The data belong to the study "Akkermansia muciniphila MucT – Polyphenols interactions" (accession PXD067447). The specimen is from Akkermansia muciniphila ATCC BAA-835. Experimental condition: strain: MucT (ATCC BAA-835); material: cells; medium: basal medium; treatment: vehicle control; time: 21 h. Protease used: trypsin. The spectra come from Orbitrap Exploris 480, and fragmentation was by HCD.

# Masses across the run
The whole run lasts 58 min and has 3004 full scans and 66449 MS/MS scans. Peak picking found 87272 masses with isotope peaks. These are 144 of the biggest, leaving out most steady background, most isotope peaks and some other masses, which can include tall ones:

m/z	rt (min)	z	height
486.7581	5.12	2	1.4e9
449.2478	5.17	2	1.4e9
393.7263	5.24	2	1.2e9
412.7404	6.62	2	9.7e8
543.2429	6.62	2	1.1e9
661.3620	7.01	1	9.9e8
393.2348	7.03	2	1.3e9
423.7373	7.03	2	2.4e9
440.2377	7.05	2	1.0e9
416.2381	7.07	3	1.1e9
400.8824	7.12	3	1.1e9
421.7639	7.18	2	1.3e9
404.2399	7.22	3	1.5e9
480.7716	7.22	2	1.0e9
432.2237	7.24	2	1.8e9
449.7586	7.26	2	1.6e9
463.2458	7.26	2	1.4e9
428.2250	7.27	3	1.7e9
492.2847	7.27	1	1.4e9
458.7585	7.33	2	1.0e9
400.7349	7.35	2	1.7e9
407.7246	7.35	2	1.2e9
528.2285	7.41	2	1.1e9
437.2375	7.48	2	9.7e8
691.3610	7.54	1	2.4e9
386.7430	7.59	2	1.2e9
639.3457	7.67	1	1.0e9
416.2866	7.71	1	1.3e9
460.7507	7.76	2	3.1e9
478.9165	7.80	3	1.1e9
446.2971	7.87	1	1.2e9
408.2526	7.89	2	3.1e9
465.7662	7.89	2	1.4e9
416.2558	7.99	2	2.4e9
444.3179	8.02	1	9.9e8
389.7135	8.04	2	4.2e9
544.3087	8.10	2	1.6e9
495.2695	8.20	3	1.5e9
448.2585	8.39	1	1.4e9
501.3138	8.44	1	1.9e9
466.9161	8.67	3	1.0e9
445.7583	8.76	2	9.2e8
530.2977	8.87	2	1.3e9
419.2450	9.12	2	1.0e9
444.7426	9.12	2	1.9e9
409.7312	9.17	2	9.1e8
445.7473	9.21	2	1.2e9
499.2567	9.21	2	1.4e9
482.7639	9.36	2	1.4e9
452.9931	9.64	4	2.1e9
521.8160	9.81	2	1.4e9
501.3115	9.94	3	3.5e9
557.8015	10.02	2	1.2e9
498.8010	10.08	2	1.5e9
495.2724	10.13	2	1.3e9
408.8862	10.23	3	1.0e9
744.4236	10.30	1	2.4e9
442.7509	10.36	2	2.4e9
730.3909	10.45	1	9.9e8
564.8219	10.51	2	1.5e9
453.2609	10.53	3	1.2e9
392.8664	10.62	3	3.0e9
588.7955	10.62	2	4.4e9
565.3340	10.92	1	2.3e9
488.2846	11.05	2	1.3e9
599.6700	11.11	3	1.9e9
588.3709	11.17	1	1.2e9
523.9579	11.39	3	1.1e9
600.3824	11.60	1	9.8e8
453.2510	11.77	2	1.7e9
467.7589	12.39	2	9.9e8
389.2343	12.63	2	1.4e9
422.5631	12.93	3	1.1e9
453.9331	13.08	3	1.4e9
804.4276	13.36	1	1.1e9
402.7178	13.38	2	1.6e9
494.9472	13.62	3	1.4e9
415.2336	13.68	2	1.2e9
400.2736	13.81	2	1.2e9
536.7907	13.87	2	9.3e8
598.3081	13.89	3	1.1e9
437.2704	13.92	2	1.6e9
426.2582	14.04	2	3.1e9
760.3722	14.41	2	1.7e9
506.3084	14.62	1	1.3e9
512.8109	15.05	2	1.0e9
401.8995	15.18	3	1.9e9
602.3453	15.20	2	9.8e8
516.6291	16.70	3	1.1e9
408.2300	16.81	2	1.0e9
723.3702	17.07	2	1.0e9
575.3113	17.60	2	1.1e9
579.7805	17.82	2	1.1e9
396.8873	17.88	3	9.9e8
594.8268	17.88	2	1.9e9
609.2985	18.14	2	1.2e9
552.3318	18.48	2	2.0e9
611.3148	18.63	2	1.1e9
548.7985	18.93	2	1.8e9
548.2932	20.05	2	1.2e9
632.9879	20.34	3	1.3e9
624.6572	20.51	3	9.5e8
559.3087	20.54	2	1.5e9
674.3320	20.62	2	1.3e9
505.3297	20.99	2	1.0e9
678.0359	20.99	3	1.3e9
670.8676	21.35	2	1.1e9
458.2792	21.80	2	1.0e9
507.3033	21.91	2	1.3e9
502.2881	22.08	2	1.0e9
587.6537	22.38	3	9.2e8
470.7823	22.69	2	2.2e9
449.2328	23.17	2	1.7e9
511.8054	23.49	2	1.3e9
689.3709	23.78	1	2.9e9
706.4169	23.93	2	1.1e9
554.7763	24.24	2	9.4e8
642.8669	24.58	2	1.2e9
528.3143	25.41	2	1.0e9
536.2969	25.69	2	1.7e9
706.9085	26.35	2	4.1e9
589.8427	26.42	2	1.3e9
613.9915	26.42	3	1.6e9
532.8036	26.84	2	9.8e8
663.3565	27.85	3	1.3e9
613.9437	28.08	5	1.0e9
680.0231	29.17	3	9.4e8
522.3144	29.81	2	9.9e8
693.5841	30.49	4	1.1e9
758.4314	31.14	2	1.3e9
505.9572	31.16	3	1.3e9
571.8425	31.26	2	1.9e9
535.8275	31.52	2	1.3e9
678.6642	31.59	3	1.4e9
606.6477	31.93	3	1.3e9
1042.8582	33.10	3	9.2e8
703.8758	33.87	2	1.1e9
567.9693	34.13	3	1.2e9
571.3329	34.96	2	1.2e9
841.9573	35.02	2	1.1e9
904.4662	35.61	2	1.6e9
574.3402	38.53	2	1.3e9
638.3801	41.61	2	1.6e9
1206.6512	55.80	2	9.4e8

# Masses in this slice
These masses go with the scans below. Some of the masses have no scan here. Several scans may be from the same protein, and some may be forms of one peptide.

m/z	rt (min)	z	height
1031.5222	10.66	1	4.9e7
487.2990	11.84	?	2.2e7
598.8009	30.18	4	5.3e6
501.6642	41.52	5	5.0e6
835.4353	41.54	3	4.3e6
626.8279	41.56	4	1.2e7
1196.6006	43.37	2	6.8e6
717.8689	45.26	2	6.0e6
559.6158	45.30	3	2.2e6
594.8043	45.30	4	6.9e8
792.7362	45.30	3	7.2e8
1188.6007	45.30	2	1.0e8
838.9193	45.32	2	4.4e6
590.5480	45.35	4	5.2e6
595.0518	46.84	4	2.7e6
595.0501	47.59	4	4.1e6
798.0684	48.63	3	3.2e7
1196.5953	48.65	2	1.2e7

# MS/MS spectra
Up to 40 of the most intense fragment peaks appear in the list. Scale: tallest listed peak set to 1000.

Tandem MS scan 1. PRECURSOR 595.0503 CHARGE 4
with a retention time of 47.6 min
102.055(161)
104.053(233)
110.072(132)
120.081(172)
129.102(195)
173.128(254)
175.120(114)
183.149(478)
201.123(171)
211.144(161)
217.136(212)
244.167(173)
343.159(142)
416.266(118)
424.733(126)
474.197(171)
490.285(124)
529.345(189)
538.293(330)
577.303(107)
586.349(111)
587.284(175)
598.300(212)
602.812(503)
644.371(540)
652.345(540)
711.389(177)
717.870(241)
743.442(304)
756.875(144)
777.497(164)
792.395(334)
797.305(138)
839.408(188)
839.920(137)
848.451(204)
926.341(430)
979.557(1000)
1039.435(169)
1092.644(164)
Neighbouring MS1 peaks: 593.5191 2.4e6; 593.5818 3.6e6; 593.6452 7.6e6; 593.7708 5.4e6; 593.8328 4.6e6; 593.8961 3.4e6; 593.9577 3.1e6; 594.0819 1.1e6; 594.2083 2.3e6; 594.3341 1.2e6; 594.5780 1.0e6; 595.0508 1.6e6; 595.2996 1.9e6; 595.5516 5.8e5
Candidate peptides:
  MINDLIN[Deamidated]QMVEAGVHLGHQTR (65%)
  MINDLINQ[Deamidated]MVEAGVHLGHQTR (30%)
Peaks accounted for (best match): 102.055 is immonium E | 104.053 is immonium M | 110.072 is immonium H | 175.120 is y1+ | 217.136 is a2+ | 343.159 is internal IND | 424.733 is y7++ | 474.197 is b4+ | 538.293 is y10++ | 587.284 is b5+ | 598.300 is y5+ | 602.812 is y11++ | 652.345 is y12++ | 711.389 is y6+ | 717.870 is y13++ | 839.408 is y15++ | 848.451 is y7+

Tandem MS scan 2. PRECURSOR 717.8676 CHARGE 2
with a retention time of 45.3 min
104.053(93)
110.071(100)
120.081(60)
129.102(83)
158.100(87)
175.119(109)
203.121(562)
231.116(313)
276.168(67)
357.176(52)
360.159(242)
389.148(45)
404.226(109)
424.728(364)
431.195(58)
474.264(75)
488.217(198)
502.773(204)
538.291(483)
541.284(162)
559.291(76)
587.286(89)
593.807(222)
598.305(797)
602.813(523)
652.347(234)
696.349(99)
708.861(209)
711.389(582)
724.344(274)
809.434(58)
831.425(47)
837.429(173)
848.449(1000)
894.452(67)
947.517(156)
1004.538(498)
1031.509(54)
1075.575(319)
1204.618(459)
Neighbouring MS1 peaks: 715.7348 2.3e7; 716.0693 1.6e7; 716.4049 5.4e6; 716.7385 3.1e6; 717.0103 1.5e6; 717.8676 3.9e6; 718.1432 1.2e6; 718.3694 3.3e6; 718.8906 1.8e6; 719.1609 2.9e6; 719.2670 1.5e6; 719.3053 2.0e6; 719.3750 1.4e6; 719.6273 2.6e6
Candidate peptides:
  MVEAGVHLGHQTR (99%)
Peaks accounted for: 104.053 is immonium M | 110.071 is immonium H | 175.119 is y1+ | 203.121 is a2+ | 231.116 is b2+ | 276.168 is y2+ | 357.176 is internal VEAG | 360.159 is b3+ | 404.226 is y3+ | 424.728 is y7++ | 431.195 is b4+ | 474.264 is y8++ | 488.217 is b5+ | 502.773 is y9++ | 538.291 is y10++ | 541.284 is y4+ | 559.291 is a6+ | 587.286 is b6+ | 593.807 is y11-H2O++ | 598.305 is y5+ | 602.813 is y11++ | 652.347 is y12++ | 696.349 is a7+ | 708.861 is precursor-H2O++ | 711.389 is y6+ | 724.344 is b7+ | 809.434 is a8+ | 831.425 is y7-NH3+ | 837.429 is b8+ | 848.449 is y7+ | 894.452 is b9+ | 947.517 is y8+ | 1004.538 is y9+ | 1031.509 is b10+ | 1075.575 is y10+ | 1204.618 is y11+

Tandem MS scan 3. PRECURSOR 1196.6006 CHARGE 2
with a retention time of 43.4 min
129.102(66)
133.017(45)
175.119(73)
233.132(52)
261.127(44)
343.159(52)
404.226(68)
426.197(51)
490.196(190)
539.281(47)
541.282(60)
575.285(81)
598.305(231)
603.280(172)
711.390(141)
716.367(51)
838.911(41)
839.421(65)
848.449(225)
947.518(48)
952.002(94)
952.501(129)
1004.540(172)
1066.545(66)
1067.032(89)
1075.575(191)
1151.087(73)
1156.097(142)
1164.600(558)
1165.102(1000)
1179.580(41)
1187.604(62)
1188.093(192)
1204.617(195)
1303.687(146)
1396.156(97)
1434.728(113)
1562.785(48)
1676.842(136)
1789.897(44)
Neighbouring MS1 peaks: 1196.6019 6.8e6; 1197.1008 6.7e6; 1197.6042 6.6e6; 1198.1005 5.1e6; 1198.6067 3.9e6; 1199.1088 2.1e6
Compared with scan 2, the neutral mass is about 957.47 Da heavier. The peaks in common include scan 2's y4+, y5+, y6+, y7+, y8+, y9+, y10+ and y11+.
Candidate peptides:
  M[Oxidation]INDLINQMVEAGVHLGHQTR (99%)
Peaks accounted for: 175.119 is y1+ | 233.132 is a2+ | 261.127 is b2+ | 343.159 is internal IND | 404.226 is y3+ | 426.197 is b4-CH4SO+ | 490.196 is b4+ | 539.281 is b5-CH4SO+ | 541.282 is y4+ | 575.285 is a5+ | 598.305 is y5+ | 603.280 is b5+ | 711.390 is y6+ | 716.367 is b6+ | 838.911 is y15++ | 848.449 is y7+ | 947.518 is y8+ | 952.002 is y17++ | 952.501 is y17++ isotope | 1004.540 is y9+ | 1066.545 is y19++ | 1075.575 is y10+ | 1164.600 is precursor-CH4SO++ | 1165.102 is precursor-CH4SO++ isotope | 1188.093 is precursor-NH3++ | 1204.617 is y11+ | 1303.687 is y12+ | 1434.728 is y13+ | 1562.785 is y14+ | 1676.842 is y15+ | 1789.897 is y16+

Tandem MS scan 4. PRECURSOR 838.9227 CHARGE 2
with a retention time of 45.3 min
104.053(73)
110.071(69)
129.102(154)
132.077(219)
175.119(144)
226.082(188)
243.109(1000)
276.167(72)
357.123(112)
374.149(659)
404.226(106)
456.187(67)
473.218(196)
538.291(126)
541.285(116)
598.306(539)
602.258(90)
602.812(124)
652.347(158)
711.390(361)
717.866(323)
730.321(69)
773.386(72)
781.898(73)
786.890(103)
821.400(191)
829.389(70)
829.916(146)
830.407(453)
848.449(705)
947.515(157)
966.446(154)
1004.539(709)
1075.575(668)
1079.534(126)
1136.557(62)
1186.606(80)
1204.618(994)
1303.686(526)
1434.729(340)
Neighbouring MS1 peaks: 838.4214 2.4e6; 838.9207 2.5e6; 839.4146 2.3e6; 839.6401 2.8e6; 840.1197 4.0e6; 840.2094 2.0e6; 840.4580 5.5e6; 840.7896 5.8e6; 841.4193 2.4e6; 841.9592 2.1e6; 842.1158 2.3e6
Compared with scan 2, this peptide measures about 242.11 Da heavier. Recurring here: scan 2's y7+, y8+, y9+, y10+, y10++, y11+, y11++ and y12++. Shifted by that mass: scan 2's b2+ to 473.218 (b4+ here), b3+ to 602.258 (b5+ here), b5+ to 730.321 (b7+ here), b6+ to 829.389 (b8+ here), b7+ to 966.446 (b9+ here).
Candidate peptides:
  NQMVEAGVHLGHQTR (99%)
Peaks accounted for: 104.053 is immonium M | 110.071 is immonium H | 175.119 is y1+ | 226.082 is b2-NH3+ | 243.109 is b2+ | 276.167 is y2+ | 357.123 is b3-NH3+ | 374.149 is b3+ | 404.226 is y3+ | 456.187 is b4-NH3+ | 473.218 is b4+ | 538.291 is y10++ | 541.285 is y4+ | 598.306 is y5+ | 602.258 is b5+ | 602.812 is y11++ | 652.347 is y12++ | 711.390 is y6+ | 717.866 is y13++ | 730.321 is b7+ | 773.386 is y14-NH3++ | 781.898 is y14++ | 829.389 is b8+ | 829.916 is precursor-H2O++ | 830.407 is precursor-NH3++ | 848.449 is y7+ | 947.515 is y8+ | 966.446 is b9+ | 1004.539 is y9+ | 1075.575 is y10+ | 1079.534 is b10+ | 1136.557 is b11+ | 1186.606 is y11-H2O+ | 1204.618 is y11+ | 1303.686 is y12+ | 1434.729 is y13+

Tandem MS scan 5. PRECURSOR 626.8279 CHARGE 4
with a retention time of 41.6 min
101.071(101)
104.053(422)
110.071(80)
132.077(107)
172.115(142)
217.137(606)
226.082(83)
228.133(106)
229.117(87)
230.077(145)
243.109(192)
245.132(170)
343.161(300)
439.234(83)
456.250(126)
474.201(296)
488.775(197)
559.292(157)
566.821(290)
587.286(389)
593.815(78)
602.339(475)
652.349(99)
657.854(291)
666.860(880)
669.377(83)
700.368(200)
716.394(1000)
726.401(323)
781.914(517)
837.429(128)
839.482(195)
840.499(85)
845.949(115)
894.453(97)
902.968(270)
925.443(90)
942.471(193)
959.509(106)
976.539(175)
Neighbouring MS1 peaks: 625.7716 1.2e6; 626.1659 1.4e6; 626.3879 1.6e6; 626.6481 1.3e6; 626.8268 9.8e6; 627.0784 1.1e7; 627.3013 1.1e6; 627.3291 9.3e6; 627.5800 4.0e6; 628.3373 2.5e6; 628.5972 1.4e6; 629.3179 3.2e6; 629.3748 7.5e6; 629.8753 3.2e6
Candidate peptides:
  MINDLINQMVEAGVHLGHQTRK (99%)
Peaks accounted for: 101.071 is immonium Q | 104.053 is immonium M | 110.071 is immonium H | 217.137 is a2+ | 228.133 is internal IN | 229.117 is internal DL | 230.077 is internal ND | 243.109 is internal NQ | 245.132 is b2+ | 343.161 is internal IND | 474.201 is b4+ | 488.775 is y8++ | 559.292 is a5+ | 566.821 is y10++ | 587.286 is b5+ | 602.339 is y11++ | 652.349 is y5-NH3+ | 657.854 is y12-H2O++ | 666.860 is y12++ | 669.377 is y5+ | 700.368 is b6+ | 716.394 is y13++ | 726.401 is y6+ | 781.914 is y14++ | 837.429 is y15-NH3++ | 839.482 is y7+ | 845.949 is y15++ | 894.453 is y16-NH3++ | 902.968 is y16++ | 925.443 is b8-NH3+ | 942.471 is b8+ | 959.509 is y17++ | 976.539 is y8+

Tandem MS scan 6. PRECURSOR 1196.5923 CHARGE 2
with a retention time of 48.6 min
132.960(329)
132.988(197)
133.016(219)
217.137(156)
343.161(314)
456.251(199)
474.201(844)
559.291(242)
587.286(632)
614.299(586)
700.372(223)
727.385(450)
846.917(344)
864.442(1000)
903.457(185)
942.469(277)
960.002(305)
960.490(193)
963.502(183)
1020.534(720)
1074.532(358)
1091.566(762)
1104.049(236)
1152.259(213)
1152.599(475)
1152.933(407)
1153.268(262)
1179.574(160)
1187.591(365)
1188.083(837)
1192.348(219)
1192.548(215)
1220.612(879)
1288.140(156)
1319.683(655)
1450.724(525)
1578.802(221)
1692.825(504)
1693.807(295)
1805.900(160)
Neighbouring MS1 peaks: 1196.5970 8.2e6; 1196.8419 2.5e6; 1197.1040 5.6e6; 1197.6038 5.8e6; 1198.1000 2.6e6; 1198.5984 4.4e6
Compared with scan 5, this peptide measures about 112.11 Da lighter. Recurring here: that scan's b4+, b5+, b6+ and b8+. Shifted by that mass, divided by the ion's charge: scan 5's y6+ to 614.299 (y5+ here), y7+ to 727.385 (y6+ here), y8+ to 864.442 (y7+ here), y16++ to 846.917 (y15++ here), y17++ to 903.457 (y16++ here).
Candidate peptides:
  MINDLINQMVEAGVHLGH[Oxidation]QTR (99%)
Peaks accounted for: 217.137 is a2+ | 343.161 is internal IND | 474.201 is b4+ | 559.291 is a5+ | 587.286 is b5+ | 614.299 is y5+ | 700.372 is b6+ | 727.385 is y6+ | 846.917 is y15++ | 864.442 is y7+ | 903.457 is y16++ | 942.469 is b8+ | 960.002 is y17++ | 963.502 is y8+ | 1020.534 is y9+ | 1074.532 is y19++ | 1091.566 is y10+ | 1187.591 is precursor-H2O++ | 1188.083 is precursor-NH3++ | 1220.612 is y11+ | 1319.683 is y12+ | 1450.724 is y13+ | 1692.825 is y15+ | 1805.900 is y16+

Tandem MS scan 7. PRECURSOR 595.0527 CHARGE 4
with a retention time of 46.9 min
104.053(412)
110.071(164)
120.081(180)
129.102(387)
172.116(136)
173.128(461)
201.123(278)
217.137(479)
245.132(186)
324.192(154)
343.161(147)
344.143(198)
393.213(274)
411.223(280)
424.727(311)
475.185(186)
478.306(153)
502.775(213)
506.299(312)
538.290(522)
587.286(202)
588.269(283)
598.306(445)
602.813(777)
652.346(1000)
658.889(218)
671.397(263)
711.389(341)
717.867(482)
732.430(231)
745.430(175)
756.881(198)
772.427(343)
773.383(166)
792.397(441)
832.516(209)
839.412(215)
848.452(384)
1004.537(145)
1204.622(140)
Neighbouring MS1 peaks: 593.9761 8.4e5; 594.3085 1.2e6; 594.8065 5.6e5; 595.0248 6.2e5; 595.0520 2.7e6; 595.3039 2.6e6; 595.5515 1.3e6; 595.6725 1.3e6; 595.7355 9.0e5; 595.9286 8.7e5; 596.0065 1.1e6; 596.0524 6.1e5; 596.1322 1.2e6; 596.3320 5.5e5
Candidate peptides:
  MIN[Deamidated]DLINQMVEAGVHLGHQTR (50%)
  MINDLIN[Deamidated]QMVEAGVHLGHQTR (25%)
  MINDLINQMVEAGVHLGHQTR isolated at M+1 (10%)
  MINDLINQ[Deamidated]MVEAGVHLGHQTR (10%)
Peaks accounted for (best match): 104.053 is immonium M | 110.071 is immonium H | 217.137 is a2+ | 245.132 is b2+ | 344.143 is internal IN[Deamidated]D | 424.727 is y7++ | 475.185 is b4+ | 502.775 is y9++ | 538.290 is y10++ | 588.269 is b5+ | 598.306 is y5+ | 602.813 is y11++ | 652.346 is y12++ | 711.389 is y6+ | 717.867 is y13++ | 773.383 is y14-NH3++ | 848.452 is y7+ | 1004.537 is y9+ | 1204.622 is y11+

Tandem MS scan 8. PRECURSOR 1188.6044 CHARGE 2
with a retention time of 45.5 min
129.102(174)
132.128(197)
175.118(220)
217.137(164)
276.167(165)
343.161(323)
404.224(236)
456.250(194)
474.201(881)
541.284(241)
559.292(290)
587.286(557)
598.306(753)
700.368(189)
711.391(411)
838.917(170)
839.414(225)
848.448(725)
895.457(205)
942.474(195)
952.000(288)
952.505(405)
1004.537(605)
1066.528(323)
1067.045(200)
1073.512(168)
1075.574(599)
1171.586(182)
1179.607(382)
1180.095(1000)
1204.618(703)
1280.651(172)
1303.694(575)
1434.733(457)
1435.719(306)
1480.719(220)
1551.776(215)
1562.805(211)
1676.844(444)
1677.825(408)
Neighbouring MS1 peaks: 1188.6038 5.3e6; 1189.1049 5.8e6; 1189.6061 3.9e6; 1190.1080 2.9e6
Against scan 6, the neutral mass is about 15.98 Da lighter. Recurring here: scan 6's b4+, b5+, b6+ and b8+. Moved by the same mass: scan 6's y7+ to 848.448, y9+ to 1004.537, y10+ to 1075.574, y11+ to 1204.618, y12+ to 1303.694.
Candidate peptides:
  MINDLINQMVEAGVHLGHQTR (99%)
Peaks accounted for: 175.118 is y1+ | 217.137 is a2+ | 276.167 is y2+ | 343.161 is internal IND | 404.224 is y3+ | 474.201 is b4+ | 541.284 is y4+ | 559.292 is a5+ | 587.286 is b5+ | 598.306 is y5+ | 700.368 is b6+ | 711.391 is y6+ | 838.917 is y15++ | 839.414 is y15++ isotope | 848.448 is y7+ | 895.457 is y16++ | 942.474 is b8+ | 952.000 is y17++ | 952.505 is y17++ isotope | 1004.537 is y9+ | 1066.528 is y19++ | 1073.512 is b9+ | 1075.574 is y10+ | 1179.607 is precursor-H2O++ | 1180.095 is precursor-NH3++ | 1204.618 is y11+ | 1303.694 is y12+ | 1434.733 is y13+ | 1676.844 is y15+

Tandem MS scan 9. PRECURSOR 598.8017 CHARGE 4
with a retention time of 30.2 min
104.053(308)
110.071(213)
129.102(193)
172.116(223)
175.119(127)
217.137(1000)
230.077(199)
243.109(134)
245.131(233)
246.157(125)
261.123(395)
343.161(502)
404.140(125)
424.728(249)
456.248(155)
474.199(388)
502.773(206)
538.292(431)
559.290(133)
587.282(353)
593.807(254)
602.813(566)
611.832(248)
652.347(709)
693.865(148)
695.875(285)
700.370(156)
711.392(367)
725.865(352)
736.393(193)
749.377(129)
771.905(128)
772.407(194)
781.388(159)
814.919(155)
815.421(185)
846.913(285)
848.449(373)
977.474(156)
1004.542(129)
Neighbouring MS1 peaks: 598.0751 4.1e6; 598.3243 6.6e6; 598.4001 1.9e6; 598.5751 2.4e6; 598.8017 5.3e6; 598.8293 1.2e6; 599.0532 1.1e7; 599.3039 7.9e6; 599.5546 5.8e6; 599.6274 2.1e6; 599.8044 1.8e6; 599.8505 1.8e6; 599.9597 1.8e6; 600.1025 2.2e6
Same neutral mass as scan 6, at another charge, but 18 min earlier. A modification may sit on another residue here, which would move the fragments between the two sites. Shared peaks include scan 6's b4+, b5+, b6+ and y15++.
Candidate peptides:
  MINDLINQM[Oxidation]VEAGVHLGHQTR (99%)
Peaks accounted for: 104.053 is immonium M | 110.071 is immonium H | 175.119 is y1+ | 217.137 is a2+ | 230.077 is internal ND | 243.109 is internal NQ | 245.131 is b2+ | 343.161 is internal IND | 424.728 is y7++ | 456.248 is internal INDL | 474.199 is b4+ | 502.773 is y9++ | 538.292 is y10++ | 559.290 is a5+ | 587.282 is b5+ | 593.807 is y11-H2O++ | 602.813 is y11++ | 652.347 is y12++ | 693.865 is y13-CH4SO++ | 700.370 is b6+ | 711.392 is y6+ | 725.865 is y13++ | 781.388 is y14-NH3++ | 814.919 is y15-CH4SO++ | 815.421 is y15-CH4SO++ isotope | 846.913 is y15++ | 848.449 is y7+ | 1004.542 is y9+

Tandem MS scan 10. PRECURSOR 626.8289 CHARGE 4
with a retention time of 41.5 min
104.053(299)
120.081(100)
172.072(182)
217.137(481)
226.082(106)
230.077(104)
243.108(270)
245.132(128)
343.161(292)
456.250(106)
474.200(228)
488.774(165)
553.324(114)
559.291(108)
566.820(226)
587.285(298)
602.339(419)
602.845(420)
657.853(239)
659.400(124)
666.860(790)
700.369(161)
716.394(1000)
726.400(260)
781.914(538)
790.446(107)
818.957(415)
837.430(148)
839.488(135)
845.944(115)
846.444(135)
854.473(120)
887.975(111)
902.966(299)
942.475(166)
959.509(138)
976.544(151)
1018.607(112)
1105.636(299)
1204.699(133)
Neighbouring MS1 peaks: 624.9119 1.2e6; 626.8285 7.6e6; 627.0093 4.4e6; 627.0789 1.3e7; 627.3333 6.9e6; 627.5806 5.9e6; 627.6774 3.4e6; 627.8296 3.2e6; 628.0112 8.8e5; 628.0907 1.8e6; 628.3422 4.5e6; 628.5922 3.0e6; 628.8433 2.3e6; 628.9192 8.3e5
The same precursor as scan 5 and at about the same time. Shared peaks include scan 5's y10++, y11++, y12++, y13++, y14++, y15++, y16++ and y17++.
Candidate peptides:
  MINDLINQMVEAGVHLGHQTRK (99%)
Peaks accounted for: 104.053 is immonium M | 217.137 is a2+ | 230.077 is internal ND | 245.132 is b2+ | 343.161 is internal IND | 474.200 is b4+ | 488.774 is y8++ | 559.291 is a5+ | 566.820 is y10++ | 587.285 is b5+ | 602.339 is y11++ | 602.845 is y11++ isotope | 657.853 is y12-H2O++ | 666.860 is y12++ | 700.369 is b6+ | 716.394 is y13++ | 726.400 is y6+ | 781.914 is y14++ | 837.430 is y15-NH3++ | 839.488 is y7+ | 845.944 is y15++ | 846.444 is y15++ isotope | 902.966 is y16++ | 942.475 is b8+ | 959.509 is y17++ | 976.544 is y8+
Probably mixed in: NGAGFDIVSGGELFRVLK, 3+, precursor 627.01. Ions: 172.072 is b2+ | 243.108 is b3+ | 1018.607 is y9+ | 1105.636 is y10+ | 1204.699 is y11+

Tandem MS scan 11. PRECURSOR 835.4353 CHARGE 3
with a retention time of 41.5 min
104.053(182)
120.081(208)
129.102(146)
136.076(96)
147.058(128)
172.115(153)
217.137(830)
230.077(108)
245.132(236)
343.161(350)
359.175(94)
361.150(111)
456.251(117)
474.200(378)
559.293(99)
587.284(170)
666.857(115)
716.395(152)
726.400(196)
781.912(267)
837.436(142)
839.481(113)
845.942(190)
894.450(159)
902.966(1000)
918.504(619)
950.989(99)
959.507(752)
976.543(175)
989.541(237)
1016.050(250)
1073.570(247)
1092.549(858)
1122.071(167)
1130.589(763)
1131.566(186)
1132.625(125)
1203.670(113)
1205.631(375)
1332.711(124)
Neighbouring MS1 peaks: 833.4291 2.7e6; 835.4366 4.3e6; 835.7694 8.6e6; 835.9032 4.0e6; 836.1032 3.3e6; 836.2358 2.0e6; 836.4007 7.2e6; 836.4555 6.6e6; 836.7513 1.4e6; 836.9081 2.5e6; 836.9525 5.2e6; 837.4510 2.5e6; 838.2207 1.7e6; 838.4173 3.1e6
Same neutral mass as scan 5, at another charge and at about the same time. The peaks in common include scan 5's y7+, y8+, y12++, y13++, y14++, y15++, y16++ and y17++.
Candidate peptides:
  MINDLINQMVEAGVHLGHQTRK (99%)
Peaks accounted for: 104.053 is immonium M | 129.102 is y1-H2O+ | 217.137 is a2+ | 230.077 is internal ND | 245.132 is b2+ | 343.161 is internal IND | 359.175 is b3+ | 474.200 is b4+ | 559.293 is a5+ | 587.284 is b5+ | 666.857 is y12++ | 716.395 is y13++ | 726.400 is y6+ | 781.912 is y14++ | 837.436 is y15-NH3++ | 839.481 is y7+ | 845.942 is y15++ | 894.450 is y16-NH3++ | 902.966 is y16++ | 950.989 is y17-NH3++ | 959.507 is y17++ | 976.543 is y8+ | 1016.050 is y18++ | 1073.570 is y19++ | 1122.071 is y20-NH3++ | 1130.589 is y20++ | 1132.625 is y10+ | 1203.670 is y11+ | 1332.711 is y12+

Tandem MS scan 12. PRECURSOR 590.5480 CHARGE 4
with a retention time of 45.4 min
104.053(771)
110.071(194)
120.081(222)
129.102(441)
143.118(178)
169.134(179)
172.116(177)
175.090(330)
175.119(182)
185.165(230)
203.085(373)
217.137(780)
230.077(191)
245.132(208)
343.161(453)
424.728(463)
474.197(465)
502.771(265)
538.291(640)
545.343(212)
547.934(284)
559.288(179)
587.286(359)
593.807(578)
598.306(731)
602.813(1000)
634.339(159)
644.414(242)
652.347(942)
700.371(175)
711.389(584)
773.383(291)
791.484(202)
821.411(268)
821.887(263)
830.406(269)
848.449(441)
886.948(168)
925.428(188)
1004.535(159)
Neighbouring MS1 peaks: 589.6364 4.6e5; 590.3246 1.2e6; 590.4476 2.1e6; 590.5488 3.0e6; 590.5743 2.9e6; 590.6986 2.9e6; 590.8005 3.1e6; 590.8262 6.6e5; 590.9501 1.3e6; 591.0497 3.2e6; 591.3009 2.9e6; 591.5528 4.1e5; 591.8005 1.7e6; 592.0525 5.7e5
Compared with scan 8, the neutral mass is about 17.03 Da lighter. The peaks in common include that scan's b4+, b5+, b6+, y1+, y5+, y6+, y7+ and y9+. Shifted by that mass, divided by the ion's charge: that scan's y15++ to 830.406, y16++ to 886.948.
Candidate peptides:
  MINDLINQ[Ammonia-loss]MVEAGVHLGHQTR (50%)
  MINDLIN[Ammonia-loss]QMVEAGVHLGHQTR (20%)
Peaks accounted for (best match): 104.053 is immonium M | 110.071 is immonium H | 175.119 is y1+ | 217.137 is a2+ | 230.077 is internal ND | 245.132 is b2+ | 343.161 is internal IND | 424.728 is y7++ | 474.197 is b4+ | 502.771 is y9++ | 538.291 is y10++ | 559.288 is a5+ | 587.286 is b5+ | 593.807 is y11-H2O++ | 598.306 is y5+ | 602.813 is y11++ | 652.347 is y12++ | 700.371 is b6+ | 711.389 is y6+ | 773.383 is y14++ | 821.887 is y15-NH3++ | 830.406 is y15++ | 848.449 is y7+ | 886.948 is y16++ | 1004.535 is y9+

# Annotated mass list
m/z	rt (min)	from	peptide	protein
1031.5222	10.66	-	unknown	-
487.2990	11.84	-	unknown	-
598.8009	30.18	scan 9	MINDLINQM[Oxidation]VEAGVHLGHQTR	rpsB
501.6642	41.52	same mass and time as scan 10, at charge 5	MINDLINQMVEAGVHLGHQTRK	rpsB
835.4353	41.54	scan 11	MINDLINQMVEAGVHLGHQTRK	rpsB
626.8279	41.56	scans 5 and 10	MINDLINQMVEAGVHLGHQTRK	rpsB
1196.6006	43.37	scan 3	M[Oxidation]INDLINQMVEAGVHLGHQTR	rpsB
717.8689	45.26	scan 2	MVEAGVHLGHQTR	rpsB
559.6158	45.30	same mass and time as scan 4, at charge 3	NQMVEAGVHLGHQTR	rpsB
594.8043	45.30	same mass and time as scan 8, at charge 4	MINDLINQMVEAGVHLGHQTR	rpsB
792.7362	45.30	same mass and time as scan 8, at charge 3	MINDLINQMVEAGVHLGHQTR	rpsB
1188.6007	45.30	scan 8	MINDLINQMVEAGVHLGHQTR	rpsB
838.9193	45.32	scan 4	NQMVEAGVHLGHQTR	rpsB
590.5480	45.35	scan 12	MINDLINQ[Ammonia-loss]MVEAGVHLGHQTR (uncertain)	rpsB, if the peptide is right
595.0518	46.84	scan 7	MIN[Deamidated]DLINQMVEAGVHLGHQTR (modification uncertain)	rpsB
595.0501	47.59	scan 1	MINDLIN[Deamidated]QMVEAGVHLGHQTR (site uncertain)	rpsB
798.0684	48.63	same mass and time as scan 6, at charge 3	MINDLINQMVEAGVHLGH[Oxidation]QTR	rpsB
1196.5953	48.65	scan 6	MINDLINQMVEAGVHLGH[Oxidation]QTR	rpsB

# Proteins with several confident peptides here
- Scans 1, 2, 3, 4, 5, 6, 7, 8, 9, 10 and 11: 4 peptides of Small ribosomal subunit protein uS2 (rpsB, B2UPX6). These scans cover residues 1-22 of its 231 residues. Scan 12 may belong here too.